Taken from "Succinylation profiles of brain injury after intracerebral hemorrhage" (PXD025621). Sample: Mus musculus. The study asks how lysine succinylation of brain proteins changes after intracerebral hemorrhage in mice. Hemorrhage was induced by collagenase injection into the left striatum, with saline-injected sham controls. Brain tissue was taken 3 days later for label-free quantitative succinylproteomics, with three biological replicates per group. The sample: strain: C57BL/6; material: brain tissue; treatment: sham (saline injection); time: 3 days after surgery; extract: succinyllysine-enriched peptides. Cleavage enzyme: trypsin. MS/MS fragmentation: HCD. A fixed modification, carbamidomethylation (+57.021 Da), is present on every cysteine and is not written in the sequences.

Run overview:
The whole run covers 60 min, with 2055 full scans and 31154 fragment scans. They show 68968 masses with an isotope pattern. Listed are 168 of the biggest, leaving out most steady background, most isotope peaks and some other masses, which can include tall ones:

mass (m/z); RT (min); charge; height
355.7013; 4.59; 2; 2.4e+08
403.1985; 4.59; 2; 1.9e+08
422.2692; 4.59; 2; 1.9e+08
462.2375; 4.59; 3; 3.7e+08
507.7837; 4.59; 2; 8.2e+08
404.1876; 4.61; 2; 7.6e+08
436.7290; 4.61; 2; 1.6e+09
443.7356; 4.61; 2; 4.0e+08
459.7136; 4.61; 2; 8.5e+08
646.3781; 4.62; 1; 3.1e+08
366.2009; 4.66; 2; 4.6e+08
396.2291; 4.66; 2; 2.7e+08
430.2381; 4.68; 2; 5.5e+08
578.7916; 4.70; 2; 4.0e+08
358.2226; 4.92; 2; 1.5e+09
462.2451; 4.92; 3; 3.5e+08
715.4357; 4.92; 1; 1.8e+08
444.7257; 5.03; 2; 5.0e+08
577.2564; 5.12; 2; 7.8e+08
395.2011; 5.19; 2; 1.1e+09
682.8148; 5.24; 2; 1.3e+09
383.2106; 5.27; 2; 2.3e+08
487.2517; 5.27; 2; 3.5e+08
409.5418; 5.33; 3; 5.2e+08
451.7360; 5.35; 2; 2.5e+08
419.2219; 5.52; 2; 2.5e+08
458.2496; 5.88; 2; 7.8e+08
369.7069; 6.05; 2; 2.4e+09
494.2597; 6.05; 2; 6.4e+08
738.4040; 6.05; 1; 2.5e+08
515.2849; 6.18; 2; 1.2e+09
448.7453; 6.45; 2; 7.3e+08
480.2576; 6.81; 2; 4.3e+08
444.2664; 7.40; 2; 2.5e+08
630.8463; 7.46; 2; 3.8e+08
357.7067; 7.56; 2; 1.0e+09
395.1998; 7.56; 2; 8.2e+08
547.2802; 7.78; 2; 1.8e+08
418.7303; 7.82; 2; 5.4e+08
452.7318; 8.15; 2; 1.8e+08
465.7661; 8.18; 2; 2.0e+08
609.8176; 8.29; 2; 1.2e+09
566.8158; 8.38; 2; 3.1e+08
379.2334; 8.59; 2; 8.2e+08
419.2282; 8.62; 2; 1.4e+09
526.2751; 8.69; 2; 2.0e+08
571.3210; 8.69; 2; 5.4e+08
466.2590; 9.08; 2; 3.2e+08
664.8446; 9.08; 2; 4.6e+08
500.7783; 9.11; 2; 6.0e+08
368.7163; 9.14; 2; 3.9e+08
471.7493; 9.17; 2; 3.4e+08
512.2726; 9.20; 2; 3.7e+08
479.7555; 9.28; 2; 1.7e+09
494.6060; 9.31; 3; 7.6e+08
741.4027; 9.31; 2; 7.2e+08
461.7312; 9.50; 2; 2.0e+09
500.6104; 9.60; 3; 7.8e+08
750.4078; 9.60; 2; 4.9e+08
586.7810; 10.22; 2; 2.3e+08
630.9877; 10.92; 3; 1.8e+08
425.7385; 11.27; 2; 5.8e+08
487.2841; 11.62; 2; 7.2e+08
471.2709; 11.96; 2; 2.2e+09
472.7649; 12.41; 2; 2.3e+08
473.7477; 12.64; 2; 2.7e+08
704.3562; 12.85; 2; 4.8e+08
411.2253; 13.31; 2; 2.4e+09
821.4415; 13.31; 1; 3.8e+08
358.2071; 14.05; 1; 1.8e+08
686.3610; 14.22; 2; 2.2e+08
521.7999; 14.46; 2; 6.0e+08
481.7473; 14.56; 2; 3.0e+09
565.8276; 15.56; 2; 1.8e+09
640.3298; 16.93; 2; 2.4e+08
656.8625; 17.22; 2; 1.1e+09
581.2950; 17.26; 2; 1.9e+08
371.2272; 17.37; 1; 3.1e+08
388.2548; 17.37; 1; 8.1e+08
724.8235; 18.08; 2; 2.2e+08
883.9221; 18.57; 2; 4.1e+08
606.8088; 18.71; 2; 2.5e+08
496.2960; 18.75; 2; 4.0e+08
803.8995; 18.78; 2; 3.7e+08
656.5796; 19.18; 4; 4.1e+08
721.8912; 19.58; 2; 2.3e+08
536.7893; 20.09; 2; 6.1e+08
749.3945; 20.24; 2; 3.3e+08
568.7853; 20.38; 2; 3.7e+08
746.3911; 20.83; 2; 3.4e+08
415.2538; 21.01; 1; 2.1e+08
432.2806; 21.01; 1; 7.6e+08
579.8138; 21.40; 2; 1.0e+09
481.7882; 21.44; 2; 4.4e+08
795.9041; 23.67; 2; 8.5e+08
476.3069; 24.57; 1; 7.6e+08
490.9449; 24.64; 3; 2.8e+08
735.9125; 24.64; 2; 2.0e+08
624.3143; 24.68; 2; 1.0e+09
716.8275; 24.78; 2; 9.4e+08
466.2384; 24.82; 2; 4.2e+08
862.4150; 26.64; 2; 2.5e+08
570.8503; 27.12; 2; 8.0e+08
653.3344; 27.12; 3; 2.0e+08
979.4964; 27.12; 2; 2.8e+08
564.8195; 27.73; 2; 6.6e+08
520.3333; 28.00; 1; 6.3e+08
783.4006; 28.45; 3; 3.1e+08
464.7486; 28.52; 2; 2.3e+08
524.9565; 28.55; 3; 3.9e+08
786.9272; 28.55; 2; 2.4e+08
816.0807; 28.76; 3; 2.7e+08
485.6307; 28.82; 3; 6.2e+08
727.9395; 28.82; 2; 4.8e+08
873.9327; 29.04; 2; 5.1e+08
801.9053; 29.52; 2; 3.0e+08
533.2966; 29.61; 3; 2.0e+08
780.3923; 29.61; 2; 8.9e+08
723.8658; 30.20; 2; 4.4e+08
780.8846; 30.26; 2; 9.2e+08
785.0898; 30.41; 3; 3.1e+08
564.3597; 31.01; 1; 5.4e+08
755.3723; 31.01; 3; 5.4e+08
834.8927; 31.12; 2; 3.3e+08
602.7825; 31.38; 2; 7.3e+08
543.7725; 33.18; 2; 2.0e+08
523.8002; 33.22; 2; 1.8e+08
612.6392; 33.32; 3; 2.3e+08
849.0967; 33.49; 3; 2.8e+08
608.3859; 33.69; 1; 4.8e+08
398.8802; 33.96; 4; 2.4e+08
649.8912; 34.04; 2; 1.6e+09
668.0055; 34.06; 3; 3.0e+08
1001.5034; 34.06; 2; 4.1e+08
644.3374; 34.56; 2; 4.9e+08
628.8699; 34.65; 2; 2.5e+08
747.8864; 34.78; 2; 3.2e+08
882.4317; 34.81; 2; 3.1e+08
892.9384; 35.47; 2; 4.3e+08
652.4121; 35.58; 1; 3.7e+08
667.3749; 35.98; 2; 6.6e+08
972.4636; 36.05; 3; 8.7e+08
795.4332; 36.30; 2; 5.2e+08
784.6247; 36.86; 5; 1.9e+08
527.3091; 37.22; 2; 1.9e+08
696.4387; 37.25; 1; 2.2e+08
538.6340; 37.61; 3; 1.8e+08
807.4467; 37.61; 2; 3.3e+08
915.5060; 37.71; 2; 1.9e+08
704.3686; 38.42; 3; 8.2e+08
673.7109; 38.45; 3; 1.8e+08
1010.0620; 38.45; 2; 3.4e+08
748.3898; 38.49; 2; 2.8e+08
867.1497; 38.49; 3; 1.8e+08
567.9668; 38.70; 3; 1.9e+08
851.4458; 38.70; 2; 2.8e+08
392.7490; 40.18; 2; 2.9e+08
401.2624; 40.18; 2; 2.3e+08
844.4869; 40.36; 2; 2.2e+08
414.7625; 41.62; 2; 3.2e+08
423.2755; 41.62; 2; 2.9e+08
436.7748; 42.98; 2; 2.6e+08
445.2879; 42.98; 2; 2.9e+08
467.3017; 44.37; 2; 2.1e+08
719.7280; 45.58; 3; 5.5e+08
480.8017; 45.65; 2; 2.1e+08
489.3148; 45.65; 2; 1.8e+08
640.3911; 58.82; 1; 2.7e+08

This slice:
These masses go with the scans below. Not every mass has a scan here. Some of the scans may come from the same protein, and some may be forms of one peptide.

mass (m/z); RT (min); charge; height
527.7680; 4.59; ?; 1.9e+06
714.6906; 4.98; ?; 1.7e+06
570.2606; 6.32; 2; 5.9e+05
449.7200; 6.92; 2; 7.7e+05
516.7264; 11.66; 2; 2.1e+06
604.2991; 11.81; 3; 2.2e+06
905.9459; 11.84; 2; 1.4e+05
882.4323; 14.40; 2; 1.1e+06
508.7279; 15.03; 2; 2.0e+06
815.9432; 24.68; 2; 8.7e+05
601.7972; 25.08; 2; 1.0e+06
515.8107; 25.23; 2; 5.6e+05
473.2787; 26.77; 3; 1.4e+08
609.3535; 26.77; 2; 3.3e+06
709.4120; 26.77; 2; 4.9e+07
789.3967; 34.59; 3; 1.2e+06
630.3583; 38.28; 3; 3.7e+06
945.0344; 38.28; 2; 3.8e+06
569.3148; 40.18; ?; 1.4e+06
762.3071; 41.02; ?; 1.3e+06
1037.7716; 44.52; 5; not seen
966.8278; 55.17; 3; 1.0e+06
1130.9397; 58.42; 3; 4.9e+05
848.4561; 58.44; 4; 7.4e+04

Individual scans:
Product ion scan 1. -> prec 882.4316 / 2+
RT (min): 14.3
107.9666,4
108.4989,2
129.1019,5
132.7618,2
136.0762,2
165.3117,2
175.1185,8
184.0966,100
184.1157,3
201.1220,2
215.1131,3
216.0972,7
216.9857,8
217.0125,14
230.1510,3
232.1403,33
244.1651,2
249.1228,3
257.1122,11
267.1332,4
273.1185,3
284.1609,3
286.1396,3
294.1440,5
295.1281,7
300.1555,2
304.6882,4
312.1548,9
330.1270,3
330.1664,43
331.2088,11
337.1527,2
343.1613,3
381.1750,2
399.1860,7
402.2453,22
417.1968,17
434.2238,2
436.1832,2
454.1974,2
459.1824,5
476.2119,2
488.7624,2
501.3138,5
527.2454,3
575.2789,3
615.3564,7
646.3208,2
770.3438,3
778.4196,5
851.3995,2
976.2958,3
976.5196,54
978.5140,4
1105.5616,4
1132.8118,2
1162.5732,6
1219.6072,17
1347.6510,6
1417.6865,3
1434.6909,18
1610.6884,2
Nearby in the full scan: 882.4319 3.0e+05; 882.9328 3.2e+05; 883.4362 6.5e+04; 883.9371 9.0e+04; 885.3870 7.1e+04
Suggested sequence: TK[+100.0160]SQGGEPTYNVAVGR
Assignment confidence: 99%
Identified fragments:
- immonium Y, 136.0762
- y1, 175.1185
- y2-NH3, 215.1131
- internal SQ, 216.0972
- y2, 232.1403
- internal SQG, 273.1185
- b2-H2O, 312.1548
- b2, 330.1664
- y3, 331.2088
- b3-H2O, 399.1860
- y4, 402.2453
- b3, 417.1968
- internal PTYN, 476.2119
- y9++, 488.7624
- y5, 501.3138
- b4-H2O, 527.2454
- internal PTYNV, 575.2789
- y6, 615.3564
- internal PTYNVA, 646.3208
- y7, 778.4196
- y9, 976.5196
- y10, 1105.5616
- y11, 1162.5732
- y12, 1219.6072
- y13, 1347.6510
- y14, 1434.6909

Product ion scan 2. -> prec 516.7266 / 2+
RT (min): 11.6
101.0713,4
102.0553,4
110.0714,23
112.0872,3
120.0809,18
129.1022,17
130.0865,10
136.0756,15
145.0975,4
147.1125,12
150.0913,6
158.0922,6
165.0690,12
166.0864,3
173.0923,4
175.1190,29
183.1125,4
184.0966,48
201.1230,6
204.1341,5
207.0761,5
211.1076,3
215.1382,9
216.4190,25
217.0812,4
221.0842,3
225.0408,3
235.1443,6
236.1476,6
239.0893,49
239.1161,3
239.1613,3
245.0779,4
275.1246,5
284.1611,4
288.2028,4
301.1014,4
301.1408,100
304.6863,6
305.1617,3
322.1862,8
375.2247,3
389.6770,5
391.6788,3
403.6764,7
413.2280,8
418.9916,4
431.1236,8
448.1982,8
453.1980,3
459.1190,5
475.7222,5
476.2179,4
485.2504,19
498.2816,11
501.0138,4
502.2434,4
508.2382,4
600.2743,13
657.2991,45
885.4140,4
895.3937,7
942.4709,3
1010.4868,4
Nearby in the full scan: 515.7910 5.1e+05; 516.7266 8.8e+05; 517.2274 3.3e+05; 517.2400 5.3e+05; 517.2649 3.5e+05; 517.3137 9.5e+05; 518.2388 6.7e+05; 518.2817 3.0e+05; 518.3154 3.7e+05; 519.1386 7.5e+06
Suggested sequence: M[+15.9949]K[+100.0160]GDYFR
Assignment confidence: 99%
Identified fragments:
- immonium R-NH3, 112.0872
- immonium F, 120.0809
- immonium Y, 136.0756
- y1-NH3, 158.0922
- y1, 175.1190
- y2-NH3, 305.1617
- y2, 322.1862
- y3, 485.2504
- y4, 600.2743
- y5, 657.2991
- y6, 885.4140

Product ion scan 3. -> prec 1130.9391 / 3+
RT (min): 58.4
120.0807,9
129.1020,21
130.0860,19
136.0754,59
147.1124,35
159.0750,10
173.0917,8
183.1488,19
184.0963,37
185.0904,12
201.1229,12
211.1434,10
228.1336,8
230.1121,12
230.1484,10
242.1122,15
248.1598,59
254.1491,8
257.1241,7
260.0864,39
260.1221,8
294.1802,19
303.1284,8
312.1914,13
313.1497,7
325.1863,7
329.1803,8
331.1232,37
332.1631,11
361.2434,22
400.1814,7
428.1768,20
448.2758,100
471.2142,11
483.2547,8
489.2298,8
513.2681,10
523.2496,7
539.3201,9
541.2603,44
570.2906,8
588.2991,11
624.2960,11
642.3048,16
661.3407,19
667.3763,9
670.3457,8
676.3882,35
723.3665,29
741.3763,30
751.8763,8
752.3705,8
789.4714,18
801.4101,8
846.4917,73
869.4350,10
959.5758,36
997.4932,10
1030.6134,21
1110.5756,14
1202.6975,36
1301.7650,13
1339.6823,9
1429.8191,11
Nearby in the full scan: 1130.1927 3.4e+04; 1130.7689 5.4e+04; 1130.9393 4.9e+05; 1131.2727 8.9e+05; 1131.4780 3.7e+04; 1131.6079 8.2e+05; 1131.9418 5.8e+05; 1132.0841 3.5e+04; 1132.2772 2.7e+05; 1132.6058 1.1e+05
Suggested sequence: SGDAPITVQQLGTAYVSATTGAVATALGLK[+100.0160]SLTK
Assignment confidence: 99%
Identified fragments:
- y1-H2O, 129.1020
- y1-NH3, 130.0860
- immonium Y, 136.0754
- y1, 147.1124
- internal GT, 159.0750
- internal TA, 173.0917
- internal PI-CO, 183.1488
- internal TV, 201.1229
- internal PI, 211.1434
- internal VQ, 228.1336
- internal GTA, 230.1121
- y2-H2O, 230.1484
- internal SAT-H2O, 242.1122
- y2, 248.1598
- internal QQ, 257.1241
- b3, 260.0864
- internal SAT, 260.1221
- internal PIT-H2O, 294.1802
- a4, 303.1284
- internal PIT, 312.1914
- internal TVQ, 329.1803
- b4, 331.1232
- y3, 361.2434
- a5, 400.1814
- b5, 428.1768
- y4, 448.2758
- a6, 513.2681
- b6-H2O, 523.2496
- internal PITVQ, 539.3201
- b6, 541.2603
- b7-H2O, 624.2960
- b7, 642.3048
- internal PITVQQ, 667.3763
- y5, 676.3882
- b8-H2O, 723.3665
- b8, 741.3763
- y6, 789.4714
- y7, 846.4917
- b9, 869.4350
- y8, 959.5758
- b10, 997.4932
- y9, 1030.6134
- b11, 1110.5756
- y11, 1202.6975
- y12, 1301.7650
- b14, 1339.6823
- y14, 1429.8191

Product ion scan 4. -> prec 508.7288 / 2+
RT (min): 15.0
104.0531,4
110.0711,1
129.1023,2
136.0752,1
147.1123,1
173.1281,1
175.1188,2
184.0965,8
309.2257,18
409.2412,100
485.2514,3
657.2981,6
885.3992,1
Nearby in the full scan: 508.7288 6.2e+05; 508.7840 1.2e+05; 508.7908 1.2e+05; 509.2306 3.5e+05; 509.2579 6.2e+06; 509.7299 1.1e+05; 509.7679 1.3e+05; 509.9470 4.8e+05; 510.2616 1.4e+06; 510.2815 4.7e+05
Compared with scan 2, this peptide measures about 16.00 Da lighter. Recurring here: that scan's y1, y3, y5 and y6.
Suggested sequence: MK[+100.0160]GDYFR
Assignment confidence: 90%
Identified fragments:
- immonium M, 104.0531
- immonium Y, 136.0752
- y1, 175.1188
- y3, 485.2514
- y5, 657.2981
- y6, 885.3992

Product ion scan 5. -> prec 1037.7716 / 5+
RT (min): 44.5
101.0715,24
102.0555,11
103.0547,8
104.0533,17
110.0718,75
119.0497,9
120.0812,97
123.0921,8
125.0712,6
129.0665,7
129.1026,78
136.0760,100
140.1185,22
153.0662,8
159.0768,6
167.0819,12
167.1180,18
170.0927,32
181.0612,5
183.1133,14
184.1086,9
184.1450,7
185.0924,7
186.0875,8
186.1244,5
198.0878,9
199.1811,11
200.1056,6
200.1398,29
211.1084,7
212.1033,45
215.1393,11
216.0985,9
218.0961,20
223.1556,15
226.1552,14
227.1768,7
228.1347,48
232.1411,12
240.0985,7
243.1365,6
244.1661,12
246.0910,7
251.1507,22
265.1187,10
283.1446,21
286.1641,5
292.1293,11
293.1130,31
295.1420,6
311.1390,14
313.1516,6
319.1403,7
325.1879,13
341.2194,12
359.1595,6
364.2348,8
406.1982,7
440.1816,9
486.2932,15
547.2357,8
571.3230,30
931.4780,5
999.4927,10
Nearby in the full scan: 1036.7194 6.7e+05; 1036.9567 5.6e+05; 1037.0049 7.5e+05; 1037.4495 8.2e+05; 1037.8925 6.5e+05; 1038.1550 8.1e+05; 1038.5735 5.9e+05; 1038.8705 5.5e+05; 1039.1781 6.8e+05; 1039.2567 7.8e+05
Suggested sequence: unidentified

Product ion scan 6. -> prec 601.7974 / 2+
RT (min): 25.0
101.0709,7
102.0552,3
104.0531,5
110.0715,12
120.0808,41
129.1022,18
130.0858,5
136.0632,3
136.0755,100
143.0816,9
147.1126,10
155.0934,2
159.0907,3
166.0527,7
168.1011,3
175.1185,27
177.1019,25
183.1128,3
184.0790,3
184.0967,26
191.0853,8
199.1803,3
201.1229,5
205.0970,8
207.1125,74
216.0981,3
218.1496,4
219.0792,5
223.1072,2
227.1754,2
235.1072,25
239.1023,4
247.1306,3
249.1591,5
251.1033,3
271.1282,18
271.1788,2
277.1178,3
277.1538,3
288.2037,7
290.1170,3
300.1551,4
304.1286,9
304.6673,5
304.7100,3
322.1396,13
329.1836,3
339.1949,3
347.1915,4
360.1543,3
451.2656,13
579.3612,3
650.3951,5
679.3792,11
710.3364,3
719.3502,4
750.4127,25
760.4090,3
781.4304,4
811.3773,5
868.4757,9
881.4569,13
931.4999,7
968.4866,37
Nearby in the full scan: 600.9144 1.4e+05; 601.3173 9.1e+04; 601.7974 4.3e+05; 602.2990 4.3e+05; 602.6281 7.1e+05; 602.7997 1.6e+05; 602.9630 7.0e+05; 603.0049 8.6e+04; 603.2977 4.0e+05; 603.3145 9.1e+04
Suggested sequence: AYSMAK[+100.0160]YLR
Assignment confidence: 99%
Identified fragments:
- immonium M, 104.0531
- immonium Y, 136.0755
- y1, 175.1185
- internal SM-CO, 191.0853
- a2, 207.1125
- internal SM, 219.0792
- internal YS-CO, 223.1072
- b2, 235.1072
- internal YL-CO, 249.1591
- internal YS, 251.1033
- y2-NH3, 271.1788
- internal YL, 277.1538
- y2, 288.2037
- internal SMA, 290.1170
- internal AK[+100.0160], 300.1551
- b3-H2O, 304.1286
- b3, 322.1396
- y3, 451.2656
- y4, 679.3792
- y5, 750.4127
- y6, 881.4569
- y7, 968.4866

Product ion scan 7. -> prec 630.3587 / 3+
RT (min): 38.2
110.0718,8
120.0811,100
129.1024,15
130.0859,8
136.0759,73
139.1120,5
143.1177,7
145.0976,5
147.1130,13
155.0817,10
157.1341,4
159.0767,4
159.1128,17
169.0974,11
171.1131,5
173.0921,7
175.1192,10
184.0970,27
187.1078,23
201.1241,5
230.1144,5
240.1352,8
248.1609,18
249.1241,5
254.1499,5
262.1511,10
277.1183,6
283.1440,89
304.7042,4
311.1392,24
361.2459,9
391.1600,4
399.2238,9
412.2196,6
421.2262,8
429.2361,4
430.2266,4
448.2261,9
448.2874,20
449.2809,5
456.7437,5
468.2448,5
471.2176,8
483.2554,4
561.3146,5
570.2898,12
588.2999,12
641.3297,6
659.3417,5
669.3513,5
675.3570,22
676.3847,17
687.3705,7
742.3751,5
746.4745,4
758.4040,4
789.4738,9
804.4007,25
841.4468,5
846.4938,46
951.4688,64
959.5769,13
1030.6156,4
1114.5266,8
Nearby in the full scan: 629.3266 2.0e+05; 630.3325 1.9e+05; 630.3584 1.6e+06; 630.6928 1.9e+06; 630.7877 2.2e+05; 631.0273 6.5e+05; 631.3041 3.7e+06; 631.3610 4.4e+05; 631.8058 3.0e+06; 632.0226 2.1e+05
Relative to scan 3, this peptide measures about 1501.74 Da lighter. Shared peaks include scan 3's y1, y2, y3, y5, y6, y7, y8 and y9.
Suggested sequence: VSATTGAVATALGLK[+100.0160]SLTK
Assignment confidence: 90%
Identified fragments:
- y1-H2O, 129.1024
- y1-NH3, 130.0859
- y1, 147.1130
- a2, 159.1128
- b2-H2O, 169.0974
- b2, 187.1078
- internal TGA, 230.1144
- b3-H2O, 240.1352
- y2, 248.1609
- y3, 361.2459
- internal GLK[+100.0160], 399.2238
- internal LK[+100.0160]S, 429.2361
- b7-H2O, 570.2898
- b7, 588.2999
- b8-H2O, 669.3513
- y5, 676.3847
- b8, 687.3705
- b9, 758.4040
- y6, 789.4738
- b10-H2O, 841.4468
- y7, 846.4938
- y8, 959.5769
- y9, 1030.6156

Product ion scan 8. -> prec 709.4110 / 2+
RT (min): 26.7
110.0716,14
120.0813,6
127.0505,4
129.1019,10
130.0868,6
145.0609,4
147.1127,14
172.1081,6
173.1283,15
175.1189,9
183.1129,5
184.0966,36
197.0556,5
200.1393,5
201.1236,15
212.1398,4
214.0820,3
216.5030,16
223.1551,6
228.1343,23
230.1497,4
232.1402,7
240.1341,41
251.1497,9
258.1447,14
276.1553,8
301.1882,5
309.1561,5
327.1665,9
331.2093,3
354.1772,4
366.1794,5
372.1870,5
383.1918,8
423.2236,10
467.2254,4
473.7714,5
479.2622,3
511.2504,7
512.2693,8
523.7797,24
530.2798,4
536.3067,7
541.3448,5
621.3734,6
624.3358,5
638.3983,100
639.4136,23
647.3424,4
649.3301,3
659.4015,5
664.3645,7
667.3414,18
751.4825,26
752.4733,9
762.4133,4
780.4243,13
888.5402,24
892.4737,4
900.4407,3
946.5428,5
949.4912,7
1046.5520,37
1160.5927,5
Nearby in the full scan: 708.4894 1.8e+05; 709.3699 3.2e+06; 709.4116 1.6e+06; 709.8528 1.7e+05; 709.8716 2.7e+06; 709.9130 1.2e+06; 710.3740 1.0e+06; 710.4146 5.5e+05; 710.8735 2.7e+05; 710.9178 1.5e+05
Suggested sequence: SLTK[+100.0160]HLPPLVGR
Assignment confidence: 99%
Identified fragments:
- immonium H, 110.0716
- a2, 173.1283
- y1, 175.1189
- b2-H2O, 183.1129
- b2, 201.1236
- y2, 232.1402
- y3, 331.2093
- internal TK[+100.0160]H, 467.2254
- internal K[+100.0160]HL, 479.2622
- b4-H2O, 512.2693
- b4, 530.2798
- y5, 541.3448
- y6-NH3, 621.3734
- y6, 638.3983
- b5-H2O, 649.3301
- b5, 667.3414
- y7, 751.4825
- b6-H2O, 762.4133
- b6, 780.4243
- y8, 888.5402

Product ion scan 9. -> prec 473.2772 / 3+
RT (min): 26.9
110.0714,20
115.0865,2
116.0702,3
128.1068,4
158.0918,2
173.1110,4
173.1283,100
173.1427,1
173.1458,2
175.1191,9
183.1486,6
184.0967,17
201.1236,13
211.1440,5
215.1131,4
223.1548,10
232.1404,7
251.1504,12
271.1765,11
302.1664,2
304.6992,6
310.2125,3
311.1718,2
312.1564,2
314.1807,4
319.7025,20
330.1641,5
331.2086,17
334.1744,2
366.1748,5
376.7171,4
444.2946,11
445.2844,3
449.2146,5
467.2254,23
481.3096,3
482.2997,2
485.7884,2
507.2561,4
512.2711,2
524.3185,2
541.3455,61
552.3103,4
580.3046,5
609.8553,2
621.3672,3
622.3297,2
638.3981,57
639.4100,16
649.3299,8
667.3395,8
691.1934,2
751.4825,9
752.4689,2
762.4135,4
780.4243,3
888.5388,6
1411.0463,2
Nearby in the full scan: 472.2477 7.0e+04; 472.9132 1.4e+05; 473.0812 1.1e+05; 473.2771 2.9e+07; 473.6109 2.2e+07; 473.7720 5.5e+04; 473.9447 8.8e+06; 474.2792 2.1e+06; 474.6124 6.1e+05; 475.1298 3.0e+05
The same neutral mass as scan 8, at another charge and at about the same time. The peaks in common include that scan's b6, y1, y2, y3, y5, y6, y7 and y8.
Suggested sequence: SLTK[+100.0160]HLPPLVGR
Assignment confidence: 99%
Identified fragments:
- immonium H, 110.0714
- y1-NH3, 158.0918
- a2, 173.1283
- y1, 175.1191
- internal LP-CO, 183.1486
- b2, 201.1236
- internal LP, 211.1440
- y2-NH3, 215.1131
- internal HL-CO, 223.1548
- y2, 232.1404
- internal HL, 251.1504
- y5++, 271.1765
- internal PLV, 310.2125
- internal TK[+100.0160]-H2O, 312.1564
- y3-NH3, 314.1807
- y6++, 319.7025
- internal TK[+100.0160], 330.1641
- y3, 331.2086
- b5++, 334.1744
- internal K[+100.0160]H, 366.1748
- y4, 444.2946
- internal TK[+100.0160]H-H2O, 449.2146
- internal TK[+100.0160]H, 467.2254
- b4-H2O, 512.2711
- y5-NH3, 524.3185
- y5, 541.3455
- internal LTK[+100.0160]H, 580.3046
- y6-NH3, 621.3672
- y6, 638.3981
- b5-H2O, 649.3299
- b5, 667.3395
- y7, 751.4825
- b6-H2O, 762.4135
- b6, 780.4243
- y8, 888.5388

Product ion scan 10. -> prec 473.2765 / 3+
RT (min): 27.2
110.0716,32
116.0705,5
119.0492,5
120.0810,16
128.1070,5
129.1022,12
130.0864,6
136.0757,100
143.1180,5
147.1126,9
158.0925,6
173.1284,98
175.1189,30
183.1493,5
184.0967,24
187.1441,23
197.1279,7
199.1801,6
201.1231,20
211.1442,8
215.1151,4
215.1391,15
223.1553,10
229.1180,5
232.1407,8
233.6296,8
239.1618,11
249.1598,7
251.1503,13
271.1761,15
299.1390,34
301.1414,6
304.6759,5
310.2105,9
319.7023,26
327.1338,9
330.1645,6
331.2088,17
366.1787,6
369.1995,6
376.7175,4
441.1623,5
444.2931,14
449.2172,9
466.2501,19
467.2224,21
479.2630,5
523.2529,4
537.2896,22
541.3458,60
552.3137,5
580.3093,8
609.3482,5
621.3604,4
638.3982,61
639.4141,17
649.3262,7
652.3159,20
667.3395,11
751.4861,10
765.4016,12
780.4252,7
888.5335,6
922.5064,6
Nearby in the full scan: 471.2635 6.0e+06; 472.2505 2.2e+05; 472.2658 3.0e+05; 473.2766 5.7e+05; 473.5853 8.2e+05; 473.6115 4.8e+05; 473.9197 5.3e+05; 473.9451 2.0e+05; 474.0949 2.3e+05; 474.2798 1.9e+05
Same neutral mass as scan 8, in a different charge state. Shared peaks include that scan's b6, y1, y2, y3, y5, y6, y7 and y8.
Suggested sequence: SLTK[+100.0160]HLPPLVGR
Assignment confidence: 99%
Identified fragments:
- immonium H, 110.0716
- y1-NH3, 158.0925
- a2, 173.1284
- y1, 175.1189
- internal LP-CO, 183.1493
- internal LT-CO, 187.1441
- internal LT-H2O, 197.1279
- b2, 201.1231
- internal LP, 211.1442
- y2-NH3, 215.1151
- internal LT, 215.1391
- internal HL-CO, 223.1553
- y2, 232.1407
- internal HL, 251.1503
- y5++, 271.1761
- internal PLV, 310.2105
- y6++, 319.7023
- internal TK[+100.0160], 330.1645
- y3, 331.2088
- internal K[+100.0160]H, 366.1787
- y4, 444.2931
- internal TK[+100.0160]H-H2O, 449.2172
- internal TK[+100.0160]H, 467.2224
- internal K[+100.0160]HL, 479.2630
- y5, 541.3458
- internal LTK[+100.0160]H, 580.3093
- y10++, 609.3482
- y6, 638.3982
- b5-H2O, 649.3262
- b5, 667.3395
- y7, 751.4861
- b6, 780.4252
- y8, 888.5335
Apparently also in the isolation window: YYITIIDAPGHR, 3+, precursor 473.59. Ions: b2 327.1338, y3 369.1995, y4 466.2501, y5 537.2896, y6 652.3159, y7 765.4016

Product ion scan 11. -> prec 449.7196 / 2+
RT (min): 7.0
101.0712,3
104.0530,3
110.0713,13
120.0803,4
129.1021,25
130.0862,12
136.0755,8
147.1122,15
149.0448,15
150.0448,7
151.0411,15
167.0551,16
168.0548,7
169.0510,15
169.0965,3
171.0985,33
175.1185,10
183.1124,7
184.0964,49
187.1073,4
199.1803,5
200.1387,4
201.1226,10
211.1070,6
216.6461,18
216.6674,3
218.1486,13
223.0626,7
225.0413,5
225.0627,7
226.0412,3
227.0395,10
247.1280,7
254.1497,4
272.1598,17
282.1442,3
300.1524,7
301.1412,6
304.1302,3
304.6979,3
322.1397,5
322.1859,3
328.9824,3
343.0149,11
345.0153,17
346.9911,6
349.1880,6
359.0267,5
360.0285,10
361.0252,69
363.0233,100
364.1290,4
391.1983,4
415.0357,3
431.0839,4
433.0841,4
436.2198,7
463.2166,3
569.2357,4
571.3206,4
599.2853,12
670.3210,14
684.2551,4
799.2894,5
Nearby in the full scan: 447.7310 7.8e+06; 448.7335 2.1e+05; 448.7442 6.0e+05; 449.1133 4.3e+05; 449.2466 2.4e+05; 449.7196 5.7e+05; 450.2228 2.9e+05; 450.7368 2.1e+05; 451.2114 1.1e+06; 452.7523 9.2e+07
Suggested sequence: K[+100.0160]AYSMAK
Assignment confidence: 99%
Identified fragments:
- immonium M, 104.0530
- y1-H2O, 129.1021
- y1-NH3, 130.0862
- immonium Y, 136.0755
- y1, 147.1122
- y2-H2O, 200.1387
- a1, 201.1226
- y2, 218.1486
- a2, 272.1598
- b2-H2O, 282.1442
- b2, 300.1524
- y3, 349.1880
- y4, 436.2198
- b3, 463.2166
- y5, 599.2853
- y6, 670.3210

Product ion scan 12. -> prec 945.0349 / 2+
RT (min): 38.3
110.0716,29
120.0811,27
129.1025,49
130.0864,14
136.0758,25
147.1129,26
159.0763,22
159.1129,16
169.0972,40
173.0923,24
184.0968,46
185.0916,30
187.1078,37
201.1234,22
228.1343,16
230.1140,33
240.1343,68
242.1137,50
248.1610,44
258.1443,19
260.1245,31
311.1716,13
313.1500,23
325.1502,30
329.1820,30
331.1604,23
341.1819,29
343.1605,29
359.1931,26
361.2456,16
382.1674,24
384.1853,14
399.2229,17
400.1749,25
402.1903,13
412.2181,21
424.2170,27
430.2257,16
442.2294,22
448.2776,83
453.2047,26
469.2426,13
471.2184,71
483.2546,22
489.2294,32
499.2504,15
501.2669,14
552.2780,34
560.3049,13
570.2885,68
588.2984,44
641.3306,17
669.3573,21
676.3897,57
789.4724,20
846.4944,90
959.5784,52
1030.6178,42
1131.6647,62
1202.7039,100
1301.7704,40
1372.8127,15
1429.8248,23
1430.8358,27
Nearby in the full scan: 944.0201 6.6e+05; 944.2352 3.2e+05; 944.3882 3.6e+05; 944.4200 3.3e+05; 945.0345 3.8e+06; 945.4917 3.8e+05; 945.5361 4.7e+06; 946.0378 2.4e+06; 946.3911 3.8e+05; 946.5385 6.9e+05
The same neutral mass as scan 7, in a different charge state and at about the same time. The peaks in common include that scan's y1, y2, y3, y5, y6, y7, y8 and y9.
Suggested sequence: VSATTGAVATALGLK[+100.0160]SLTK
Assignment confidence: 90%
Identified fragments:
- y1-H2O, 129.1025
- y1-NH3, 130.0864
- y1, 147.1129
- internal SA, 159.0763
- a2, 159.1129
- b2-H2O, 169.0972
- internal AT, 173.0923
- b2, 187.1078
- internal SL, 201.1234
- internal GAV, 228.1343
- internal TGA, 230.1140
- b3-H2O, 240.1343
- internal SAT-H2O, 242.1137
- y2, 248.1610
- b3, 258.1443
- internal SAT, 260.1245
- internal TGAV, 329.1820
- internal ATTG, 331.1604
- b4-H2O, 341.1819
- b4, 359.1931
- y3, 361.2456
- internal GLK[+100.0160], 399.2229
- b5-H2O, 442.2294
- y4, 448.2776
- b6-H2O, 499.2504
- a7, 560.3049
- b7-H2O, 570.2885
- b7, 588.2984
- b8-H2O, 669.3573
- y5, 676.3897
- y6, 789.4724
- y7, 846.4944
- y8, 959.5784
- y9, 1030.6178
- y10, 1131.6647
- y11, 1202.7039
- y12, 1301.7704
- y13, 1372.8127
- y14, 1429.8248
- y14 isotope, 1430.8358

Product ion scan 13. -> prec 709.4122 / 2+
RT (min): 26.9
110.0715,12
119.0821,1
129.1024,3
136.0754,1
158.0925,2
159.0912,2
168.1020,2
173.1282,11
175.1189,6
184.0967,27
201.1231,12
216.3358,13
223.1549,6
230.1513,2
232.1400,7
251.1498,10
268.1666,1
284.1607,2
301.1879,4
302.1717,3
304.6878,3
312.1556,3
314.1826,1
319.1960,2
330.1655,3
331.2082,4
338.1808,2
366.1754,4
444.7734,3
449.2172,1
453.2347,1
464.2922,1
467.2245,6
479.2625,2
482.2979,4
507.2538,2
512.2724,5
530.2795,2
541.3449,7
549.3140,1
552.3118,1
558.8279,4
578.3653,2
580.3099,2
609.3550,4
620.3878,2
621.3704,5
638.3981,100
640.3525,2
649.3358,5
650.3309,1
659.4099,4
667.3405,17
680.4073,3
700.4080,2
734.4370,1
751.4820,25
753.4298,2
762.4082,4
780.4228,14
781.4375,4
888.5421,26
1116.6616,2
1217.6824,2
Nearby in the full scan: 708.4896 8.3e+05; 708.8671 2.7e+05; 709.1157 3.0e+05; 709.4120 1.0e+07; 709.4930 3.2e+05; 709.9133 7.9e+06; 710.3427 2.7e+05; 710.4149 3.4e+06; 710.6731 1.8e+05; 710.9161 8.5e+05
Same neutral mass as scan 9, in a different charge state and at about the same time. The peaks in common include scan 9's b6, y1, y2, y3, y5, y6, y7 and y8.
Suggested sequence: SLTK[+100.0160]HLPPLVGR
Assignment confidence: 99%
Identified fragments:
- immonium H, 110.0715
- y1-NH3, 158.0925
- a2, 173.1282
- y1, 175.1189
- b2, 201.1231
- internal HL-CO, 223.1549
- y2, 232.1400
- internal HL, 251.1498
- b3-H2O, 284.1607
- b3, 302.1717
- internal TK[+100.0160]-H2O, 312.1556
- y3-NH3, 314.1826
- internal TK[+100.0160], 330.1655
- y3, 331.2082
- internal K[+100.0160]H-CO, 338.1808
- internal K[+100.0160]H, 366.1754
- y8++, 444.7734
- internal TK[+100.0160]H-H2O, 449.2172
- internal TK[+100.0160]H, 467.2245
- internal K[+100.0160]HL, 479.2625
- b4-H2O, 512.2724
- b4, 530.2795
- y5, 541.3449
- y9++, 558.8279
- internal LTK[+100.0160]H, 580.3099
- y10++, 609.3550
- y6-NH3, 621.3704
- y6, 638.3981
- b5-H2O, 649.3358
- b5, 667.3405
- precursor-H2O++, 700.4080
- y7, 751.4820
- b6-H2O, 762.4082
- b6, 780.4228
- y8, 888.5421

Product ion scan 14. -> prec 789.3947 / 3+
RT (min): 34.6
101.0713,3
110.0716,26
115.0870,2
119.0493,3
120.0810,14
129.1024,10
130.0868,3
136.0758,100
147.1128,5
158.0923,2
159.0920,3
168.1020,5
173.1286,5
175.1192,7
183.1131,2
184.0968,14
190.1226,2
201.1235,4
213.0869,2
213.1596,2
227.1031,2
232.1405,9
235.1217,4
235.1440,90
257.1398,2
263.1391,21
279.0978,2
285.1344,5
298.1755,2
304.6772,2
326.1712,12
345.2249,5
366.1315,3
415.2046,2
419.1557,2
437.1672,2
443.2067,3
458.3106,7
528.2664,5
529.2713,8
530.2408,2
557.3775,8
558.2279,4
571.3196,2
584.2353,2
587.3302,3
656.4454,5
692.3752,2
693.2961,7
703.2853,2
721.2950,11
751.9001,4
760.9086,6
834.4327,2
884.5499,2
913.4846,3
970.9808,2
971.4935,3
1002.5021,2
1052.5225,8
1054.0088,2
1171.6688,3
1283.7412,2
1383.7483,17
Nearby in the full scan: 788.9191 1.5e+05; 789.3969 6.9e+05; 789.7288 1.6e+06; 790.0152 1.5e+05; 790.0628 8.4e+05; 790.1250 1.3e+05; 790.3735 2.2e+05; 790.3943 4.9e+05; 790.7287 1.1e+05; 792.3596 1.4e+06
Suggested sequence: YVYDSAFHPDTGEK[+100.0160]VVLIGR
Assignment confidence: 99%
Identified fragments:
- immonium H, 110.0716
- immonium F, 120.0810
- immonium Y, 136.0758
- y1-NH3, 158.0923
- y1, 175.1192
- internal PD, 213.0869
- internal VL, 213.1596
- y2, 232.1405
- a2, 235.1440
- internal FH-CO, 257.1398
- b2, 263.1391
- internal YD, 279.0978
- internal FH, 285.1344
- y3, 345.2249
- internal YDS, 366.1315
- internal YDSA, 437.1672
- internal SAFH, 443.2067
- y4, 458.3106
- y5, 557.3775
- y6, 656.4454
- y12++, 692.3752
- y13-H2O++, 751.9001
- y13++, 760.9086
- y7, 884.5499
- y16++, 913.4846
- y17++, 970.9808
- y18++, 1052.5225
- y10, 1171.6688
- y12, 1383.7483

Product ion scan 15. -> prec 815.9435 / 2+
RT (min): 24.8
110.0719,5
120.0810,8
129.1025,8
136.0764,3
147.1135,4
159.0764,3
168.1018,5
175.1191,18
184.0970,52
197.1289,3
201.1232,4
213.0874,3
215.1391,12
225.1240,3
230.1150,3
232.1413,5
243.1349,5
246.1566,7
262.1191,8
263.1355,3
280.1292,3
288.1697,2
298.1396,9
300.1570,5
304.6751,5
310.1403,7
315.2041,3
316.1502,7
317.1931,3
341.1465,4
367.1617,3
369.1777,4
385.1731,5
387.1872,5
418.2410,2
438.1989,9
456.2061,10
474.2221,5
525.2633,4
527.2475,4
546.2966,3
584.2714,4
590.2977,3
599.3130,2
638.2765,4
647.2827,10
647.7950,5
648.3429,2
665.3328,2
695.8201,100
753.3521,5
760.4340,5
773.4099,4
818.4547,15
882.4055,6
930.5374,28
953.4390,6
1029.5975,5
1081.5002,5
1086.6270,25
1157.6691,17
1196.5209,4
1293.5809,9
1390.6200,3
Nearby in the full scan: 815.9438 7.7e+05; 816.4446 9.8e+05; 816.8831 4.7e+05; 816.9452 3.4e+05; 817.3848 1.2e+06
Suggested sequence: ASSK[+100.0160]AGVIGLTQTAAR
Assignment confidence: 85%
Identified fragments:
- b2, 159.0764
- y1, 175.1191
- y2, 246.1566
- y3, 317.1931
- internal SK[+100.0160]A-H2O, 369.1777
- internal SK[+100.0160]A, 387.1872
- y4, 418.2410
- b4-H2O, 456.2061
- b4, 474.2221
- b5-H2O, 527.2475
- y5, 546.2966
- b6-H2O, 584.2714
- y7, 760.4340
- y9, 930.5374
- y10, 1029.5975
- y11, 1086.6270
- y12, 1157.6691

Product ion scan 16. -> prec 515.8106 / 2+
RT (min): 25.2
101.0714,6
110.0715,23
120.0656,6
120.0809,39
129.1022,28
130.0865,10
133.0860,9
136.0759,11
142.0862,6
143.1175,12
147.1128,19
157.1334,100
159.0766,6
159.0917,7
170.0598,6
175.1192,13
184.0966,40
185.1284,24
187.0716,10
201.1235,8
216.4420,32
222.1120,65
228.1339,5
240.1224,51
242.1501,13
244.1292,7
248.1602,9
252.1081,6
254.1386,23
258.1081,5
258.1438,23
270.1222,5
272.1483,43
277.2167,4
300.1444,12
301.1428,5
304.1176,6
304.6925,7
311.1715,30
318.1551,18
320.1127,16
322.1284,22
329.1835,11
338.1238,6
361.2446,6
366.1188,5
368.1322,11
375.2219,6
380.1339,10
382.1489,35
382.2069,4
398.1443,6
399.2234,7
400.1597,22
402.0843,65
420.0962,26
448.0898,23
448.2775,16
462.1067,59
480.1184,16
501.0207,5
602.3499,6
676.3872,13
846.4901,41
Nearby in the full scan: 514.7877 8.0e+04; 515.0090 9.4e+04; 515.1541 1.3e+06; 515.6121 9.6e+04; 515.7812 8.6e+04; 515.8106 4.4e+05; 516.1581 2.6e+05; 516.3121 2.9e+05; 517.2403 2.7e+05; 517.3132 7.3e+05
Relative to scan 7, this peptide measures about 858.45 Da lighter. Shared peaks include scan 7's y1, y2, y3, y5 and y7.
Suggested sequence: ALGLK[+100.0160]SLTK
Assignment confidence: 90%
Identified fragments:
- y1-H2O, 129.1022
- y1-NH3, 130.0865
- y1, 147.1128
- a2, 157.1334
- b2, 185.1284
- b3, 242.1501
- y2, 248.1602
- y3, 361.2446
- internal GLK[+100.0160], 399.2234
- y4, 448.2775
- y5, 676.3872
- y7, 846.4901

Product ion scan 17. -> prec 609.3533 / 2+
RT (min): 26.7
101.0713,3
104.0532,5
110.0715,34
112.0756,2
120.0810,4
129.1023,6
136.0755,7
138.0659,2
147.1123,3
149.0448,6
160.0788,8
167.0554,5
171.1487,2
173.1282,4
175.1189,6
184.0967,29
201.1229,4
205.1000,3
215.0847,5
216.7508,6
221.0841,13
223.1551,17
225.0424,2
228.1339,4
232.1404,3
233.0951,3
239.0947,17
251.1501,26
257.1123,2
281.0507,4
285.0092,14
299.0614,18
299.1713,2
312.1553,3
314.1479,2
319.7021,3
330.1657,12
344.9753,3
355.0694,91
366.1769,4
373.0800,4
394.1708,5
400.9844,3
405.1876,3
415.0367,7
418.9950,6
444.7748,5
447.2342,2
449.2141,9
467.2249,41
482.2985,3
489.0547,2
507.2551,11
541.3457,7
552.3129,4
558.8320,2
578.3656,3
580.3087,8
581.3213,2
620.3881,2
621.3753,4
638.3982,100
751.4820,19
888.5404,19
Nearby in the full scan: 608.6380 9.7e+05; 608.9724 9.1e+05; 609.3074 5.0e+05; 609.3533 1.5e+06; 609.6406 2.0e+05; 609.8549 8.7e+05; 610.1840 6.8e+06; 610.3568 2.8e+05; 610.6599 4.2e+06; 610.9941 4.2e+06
Relative to scan 8, the neutral mass is about 200.12 Da lighter. The two peak together, so the shorter may have broken off the longer in the ion source. Shared peaks include that scan's y1, y2, y5, y6, y7 and y8. Moved by the same mass: that scan's b4 to 330.1657 (b2 here), b5 to 467.2249 (b3 here), b6 to 580.3087 (b4 here).
Suggested sequence: TK[+100.0160]HLPPLVGR
Assignment confidence: 90%
Identified fragments:
- immonium H, 110.0715
- y1, 175.1189
- internal HL-CO, 223.1551
- y2, 232.1404
- internal HL, 251.1501
- b2-H2O, 312.1553
- y6++, 319.7021
- b2, 330.1657
- internal K[+100.0160]H, 366.1769
- y8++, 444.7748
- b3-H2O, 449.2141
- b3, 467.2249
- y5, 541.3457
- a4, 552.3129
- y9++, 558.8320
- b4, 580.3087
- y6-NH3, 621.3753
- y6, 638.3982
- y7, 751.4820
- y8, 888.5404

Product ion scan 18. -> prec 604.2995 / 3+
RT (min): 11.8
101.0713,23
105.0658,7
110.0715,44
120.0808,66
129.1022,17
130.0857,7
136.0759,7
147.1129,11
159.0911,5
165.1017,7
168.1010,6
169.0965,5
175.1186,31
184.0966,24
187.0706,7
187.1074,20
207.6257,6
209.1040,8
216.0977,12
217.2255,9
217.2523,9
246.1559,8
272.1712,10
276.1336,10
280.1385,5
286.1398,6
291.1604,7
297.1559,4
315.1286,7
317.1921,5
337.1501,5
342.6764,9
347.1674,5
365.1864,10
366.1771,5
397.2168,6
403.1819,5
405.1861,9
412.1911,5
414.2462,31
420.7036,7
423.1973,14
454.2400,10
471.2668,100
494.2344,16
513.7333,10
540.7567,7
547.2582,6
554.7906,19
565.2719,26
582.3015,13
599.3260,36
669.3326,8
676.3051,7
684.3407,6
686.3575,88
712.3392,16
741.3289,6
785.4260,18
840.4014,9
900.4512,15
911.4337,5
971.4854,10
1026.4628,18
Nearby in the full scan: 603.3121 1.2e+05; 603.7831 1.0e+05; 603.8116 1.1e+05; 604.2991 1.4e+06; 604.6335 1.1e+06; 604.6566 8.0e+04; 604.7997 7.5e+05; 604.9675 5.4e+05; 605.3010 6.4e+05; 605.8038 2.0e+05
Suggested sequence: GK[+100.0160]HAAFQADVSQGPAAR
Assignment confidence: 99%
Identified fragments:
- immonium Q, 101.0713
- immonium H, 110.0715
- immonium F, 120.0808
- internal PA, 169.0965
- y1, 175.1186
- internal AD, 187.0706
- internal VS, 187.1074
- y4++, 207.6257
- internal HA, 209.1040
- internal SQ, 216.0977
- y2, 246.1559
- internal FQ, 276.1336
- internal HAA, 280.1385
- b2, 286.1398
- internal GPAA, 297.1559
- internal QAD, 315.1286
- y3, 317.1921
- internal K[+100.0160]H, 366.1771
- y4-NH3, 397.2168
- b3-H2O, 405.1861
- b7-NH3++, 412.1911
- y4, 414.2462
- b7++, 420.7036
- b3, 423.1973
- y5-NH3, 454.2400
- y5, 471.2668
- b4, 494.2344
- b9++, 513.7333
- b5-H2O, 547.2582
- b5, 565.2719
- y6-NH3, 582.3015
- y6, 599.3260
- y7-NH3, 669.3326
- a6, 684.3407
- y7, 686.3575
- b6, 712.3392
- y8, 785.4260
- b7, 840.4014
- y9, 900.4512
- b8, 911.4337
- y10, 971.4854
- b9, 1026.4628

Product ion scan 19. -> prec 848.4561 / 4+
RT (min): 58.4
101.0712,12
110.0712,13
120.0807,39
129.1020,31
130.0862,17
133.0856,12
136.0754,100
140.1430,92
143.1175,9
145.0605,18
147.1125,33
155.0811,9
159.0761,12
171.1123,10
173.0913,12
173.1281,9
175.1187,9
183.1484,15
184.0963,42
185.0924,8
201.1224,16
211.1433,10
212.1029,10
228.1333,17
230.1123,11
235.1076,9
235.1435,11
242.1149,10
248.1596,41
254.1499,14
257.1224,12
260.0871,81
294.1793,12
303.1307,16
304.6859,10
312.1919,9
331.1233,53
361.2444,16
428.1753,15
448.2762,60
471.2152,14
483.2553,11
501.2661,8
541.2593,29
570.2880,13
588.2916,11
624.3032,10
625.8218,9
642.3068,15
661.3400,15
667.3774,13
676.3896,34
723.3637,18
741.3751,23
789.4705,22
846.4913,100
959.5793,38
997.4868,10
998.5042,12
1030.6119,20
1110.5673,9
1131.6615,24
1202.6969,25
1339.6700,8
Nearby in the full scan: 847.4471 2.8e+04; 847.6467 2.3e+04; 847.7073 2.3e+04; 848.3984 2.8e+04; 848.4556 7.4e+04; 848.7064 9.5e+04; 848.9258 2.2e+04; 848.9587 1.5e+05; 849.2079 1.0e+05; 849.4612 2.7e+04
Same neutral mass as scan 3, at another charge and at about the same time. The peaks in common include that scan's y3, y4, y5, y6, y7, y8, y9 and y11.
Suggested sequence: SGDAPITVQQLGTAYVSATTGAVATALGLK[+100.0160]SLTK
Assignment confidence: 99%
Identified fragments:
- immonium Q, 101.0712
- y1-H2O, 129.1020
- y1-NH3, 130.0862
- immonium Y, 136.0754
- internal LG-CO, 143.1175
- b2, 145.0605
- y1, 147.1125
- internal TA-H2O, 155.0811
- internal GT, 159.0761
- internal LG, 171.1123
- internal TA, 173.0913
- internal TV-CO, 173.1281
- internal PI-CO, 183.1484
- internal TV, 201.1224
- internal PI, 211.1433
- internal GTA-H2O, 212.1029
- internal VQ, 228.1333
- internal GTA, 230.1123
- internal AY, 235.1076
- y2, 248.1596
- internal QQ, 257.1224
- b3, 260.0871
- internal PIT-H2O, 294.1793
- a4, 303.1307
- internal PIT, 312.1919
- b4, 331.1233
- y3, 361.2444
- b5, 428.1753
- y4, 448.2762
- b6, 541.2593
- b7-H2O, 624.3032
- b7, 642.3068
- internal PITVQQ, 667.3774
- y5, 676.3896
- b8-H2O, 723.3637
- b8, 741.3751
- y6, 789.4705
- y7, 846.4913
- y8, 959.5793
- b10, 997.4868
- y9, 1030.6119
- b11, 1110.5673
- y10, 1131.6615
- y11, 1202.6969
- b14, 1339.6700

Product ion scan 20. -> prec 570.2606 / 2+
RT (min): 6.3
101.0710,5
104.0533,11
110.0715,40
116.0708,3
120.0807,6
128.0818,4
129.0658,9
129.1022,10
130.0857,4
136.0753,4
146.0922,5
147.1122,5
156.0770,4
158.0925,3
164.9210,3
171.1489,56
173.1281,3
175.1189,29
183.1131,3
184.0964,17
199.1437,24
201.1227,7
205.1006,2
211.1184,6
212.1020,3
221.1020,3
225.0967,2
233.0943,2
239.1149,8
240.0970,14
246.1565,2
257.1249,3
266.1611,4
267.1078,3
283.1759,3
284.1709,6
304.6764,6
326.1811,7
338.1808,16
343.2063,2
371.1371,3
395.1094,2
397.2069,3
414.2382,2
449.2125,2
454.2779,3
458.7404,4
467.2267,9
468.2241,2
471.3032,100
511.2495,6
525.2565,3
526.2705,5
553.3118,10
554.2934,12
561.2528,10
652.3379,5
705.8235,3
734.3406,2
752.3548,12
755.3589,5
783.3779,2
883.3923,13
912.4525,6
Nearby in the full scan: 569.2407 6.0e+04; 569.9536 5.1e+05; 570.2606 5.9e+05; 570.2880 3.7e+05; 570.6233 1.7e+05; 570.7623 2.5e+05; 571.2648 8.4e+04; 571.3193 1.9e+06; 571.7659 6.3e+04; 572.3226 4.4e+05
Suggested sequence: QQMGK[+100.0160]EYR
Assignment confidence: 99%
Identified fragments:
- a1, 101.0710
- immonium M, 104.0533
- immonium Y, 136.0753
- y1-NH3, 158.0925
- y1, 175.1189
- b2-H2O, 239.1149
- b2-NH3, 240.0970
- b2, 257.1249
- y2, 338.1808
- b3-NH3, 371.1371
- y3-H2O, 449.2125
- y3, 467.2267
- precursor-H2O++, 561.2528
- y5-H2O, 734.3406
- y5, 752.3548
- y6, 883.3923

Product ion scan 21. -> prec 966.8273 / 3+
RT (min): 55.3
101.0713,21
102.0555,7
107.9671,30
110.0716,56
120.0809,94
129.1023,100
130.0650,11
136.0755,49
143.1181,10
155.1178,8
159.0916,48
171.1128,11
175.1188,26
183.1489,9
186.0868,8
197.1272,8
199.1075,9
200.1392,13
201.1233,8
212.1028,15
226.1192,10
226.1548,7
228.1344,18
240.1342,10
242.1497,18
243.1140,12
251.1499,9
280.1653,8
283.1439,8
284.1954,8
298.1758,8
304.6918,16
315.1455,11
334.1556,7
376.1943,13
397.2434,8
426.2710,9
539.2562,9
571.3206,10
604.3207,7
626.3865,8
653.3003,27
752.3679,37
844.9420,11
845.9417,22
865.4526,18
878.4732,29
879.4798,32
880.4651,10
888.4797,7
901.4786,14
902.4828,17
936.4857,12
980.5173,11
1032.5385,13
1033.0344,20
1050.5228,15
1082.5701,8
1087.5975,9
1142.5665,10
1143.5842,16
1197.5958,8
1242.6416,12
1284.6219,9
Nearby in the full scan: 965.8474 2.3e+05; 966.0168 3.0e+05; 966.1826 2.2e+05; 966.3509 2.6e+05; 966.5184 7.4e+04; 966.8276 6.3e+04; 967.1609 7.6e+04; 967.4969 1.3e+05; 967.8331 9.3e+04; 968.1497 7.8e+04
Suggested sequence: KTPTVVFWQWVNQSFNAIVNYSNR
Assignment confidence: 99%
Identified fragments:
- immonium Q, 101.0713
- immonium F, 120.0809
- immonium Y, 136.0755
- immonium W, 159.0916
- y1, 175.1188
- internal PTV-H2O, 280.1653
- internal AIV, 284.1954
- internal PTV, 298.1758
- b6-H2O++, 304.6918
- y3, 376.1943
- internal PTVV, 397.2434
- y4, 539.2562
- b6, 626.3865
- y5, 653.3003
- y6, 752.3679
- y7, 865.4526
- y8, 936.4857
- y9, 1050.5228
- b9, 1087.5975
- y10, 1197.5958
- y11, 1284.6219

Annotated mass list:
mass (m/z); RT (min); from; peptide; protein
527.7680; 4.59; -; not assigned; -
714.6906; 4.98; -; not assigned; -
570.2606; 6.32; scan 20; QQMGK[+100.0160]EYR; Ywhab
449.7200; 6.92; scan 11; K[+100.0160]AYSMAK; Pfn2
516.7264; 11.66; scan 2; M[+15.9949]K[+100.0160]GDYFR; Ywhab (or a close relative)
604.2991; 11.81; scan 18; GK[+100.0160]HAAFQADVSQGPAAR; Hsd17b8
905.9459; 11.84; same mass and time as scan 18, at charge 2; GK[+100.0160]HAAFQADVSQGPAAR; Hsd17b8
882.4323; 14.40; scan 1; TK[+100.0160]SQGGEPTYNVAVGR; Pfn2
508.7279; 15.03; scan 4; MK[+100.0160]GDYFR; Ywhab (or a close relative)
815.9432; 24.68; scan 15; ASSK[+100.0160]AGVIGLTQTAAR; Hsd17b8
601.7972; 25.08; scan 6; AYSMAK[+100.0160]YLR; Pfn2
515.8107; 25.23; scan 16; ALGLK[+100.0160]SLTK; Sfxn3
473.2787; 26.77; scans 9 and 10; SLTK[+100.0160]HLPPLVGR; Sfxn3
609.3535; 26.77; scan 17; TK[+100.0160]HLPPLVGR; Sfxn3
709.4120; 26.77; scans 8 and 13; SLTK[+100.0160]HLPPLVGR; Sfxn3
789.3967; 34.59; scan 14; YVYDSAFHPDTGEK[+100.0160]VVLIGR; Sfxn3
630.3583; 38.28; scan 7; VSATTGAVATALGLK[+100.0160]SLTK; Sfxn3
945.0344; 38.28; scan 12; VSATTGAVATALGLK[+100.0160]SLTK; Sfxn3
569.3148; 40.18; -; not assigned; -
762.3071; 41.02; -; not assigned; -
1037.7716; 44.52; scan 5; not assigned; -
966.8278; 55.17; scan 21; KTPTVVFWQWVNQSFNAIVNYSNR; Sfxn3
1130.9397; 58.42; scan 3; SGDAPITVQQLGTAYVSATTGAVATALGLK[+100.0160]SLTK; Sfxn3
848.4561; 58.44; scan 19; SGDAPITVQQLGTAYVSATTGAVATALGLK[+100.0160]SLTK; Sfxn3

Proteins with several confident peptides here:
- Scans 1, 6 and 11: 3 peptides of Profilin-2 (Pfn2, Q9JJV2). These scans cover residues 90-105 and 127-136 of its 140 residues.
- Scans 2, 4 and 20: 2 peptides of 14-3-3 protein beta/alpha (Ywhab, Q9CQV8). These scans cover residues 78-85 and 123-129 of its 246 residues. 1 of the peptides could also come from a close relative.
- Scans 3, 7, 8, 9, 10, 12, 13, 14, 16, 17, 19 and 21: 7 peptides of Sideroflexin-3 (Sfxn3, Q91V61). These scans cover residues 72-91 and 112-177 of its 321 residues.
- Scans 15 and 18: 2 peptides of (3R)-3-hydroxyacyl-CoA dehydrogenase (Hsd17b8, P50171). These scans cover residues 65-81 and 168-183 of its 259 residues.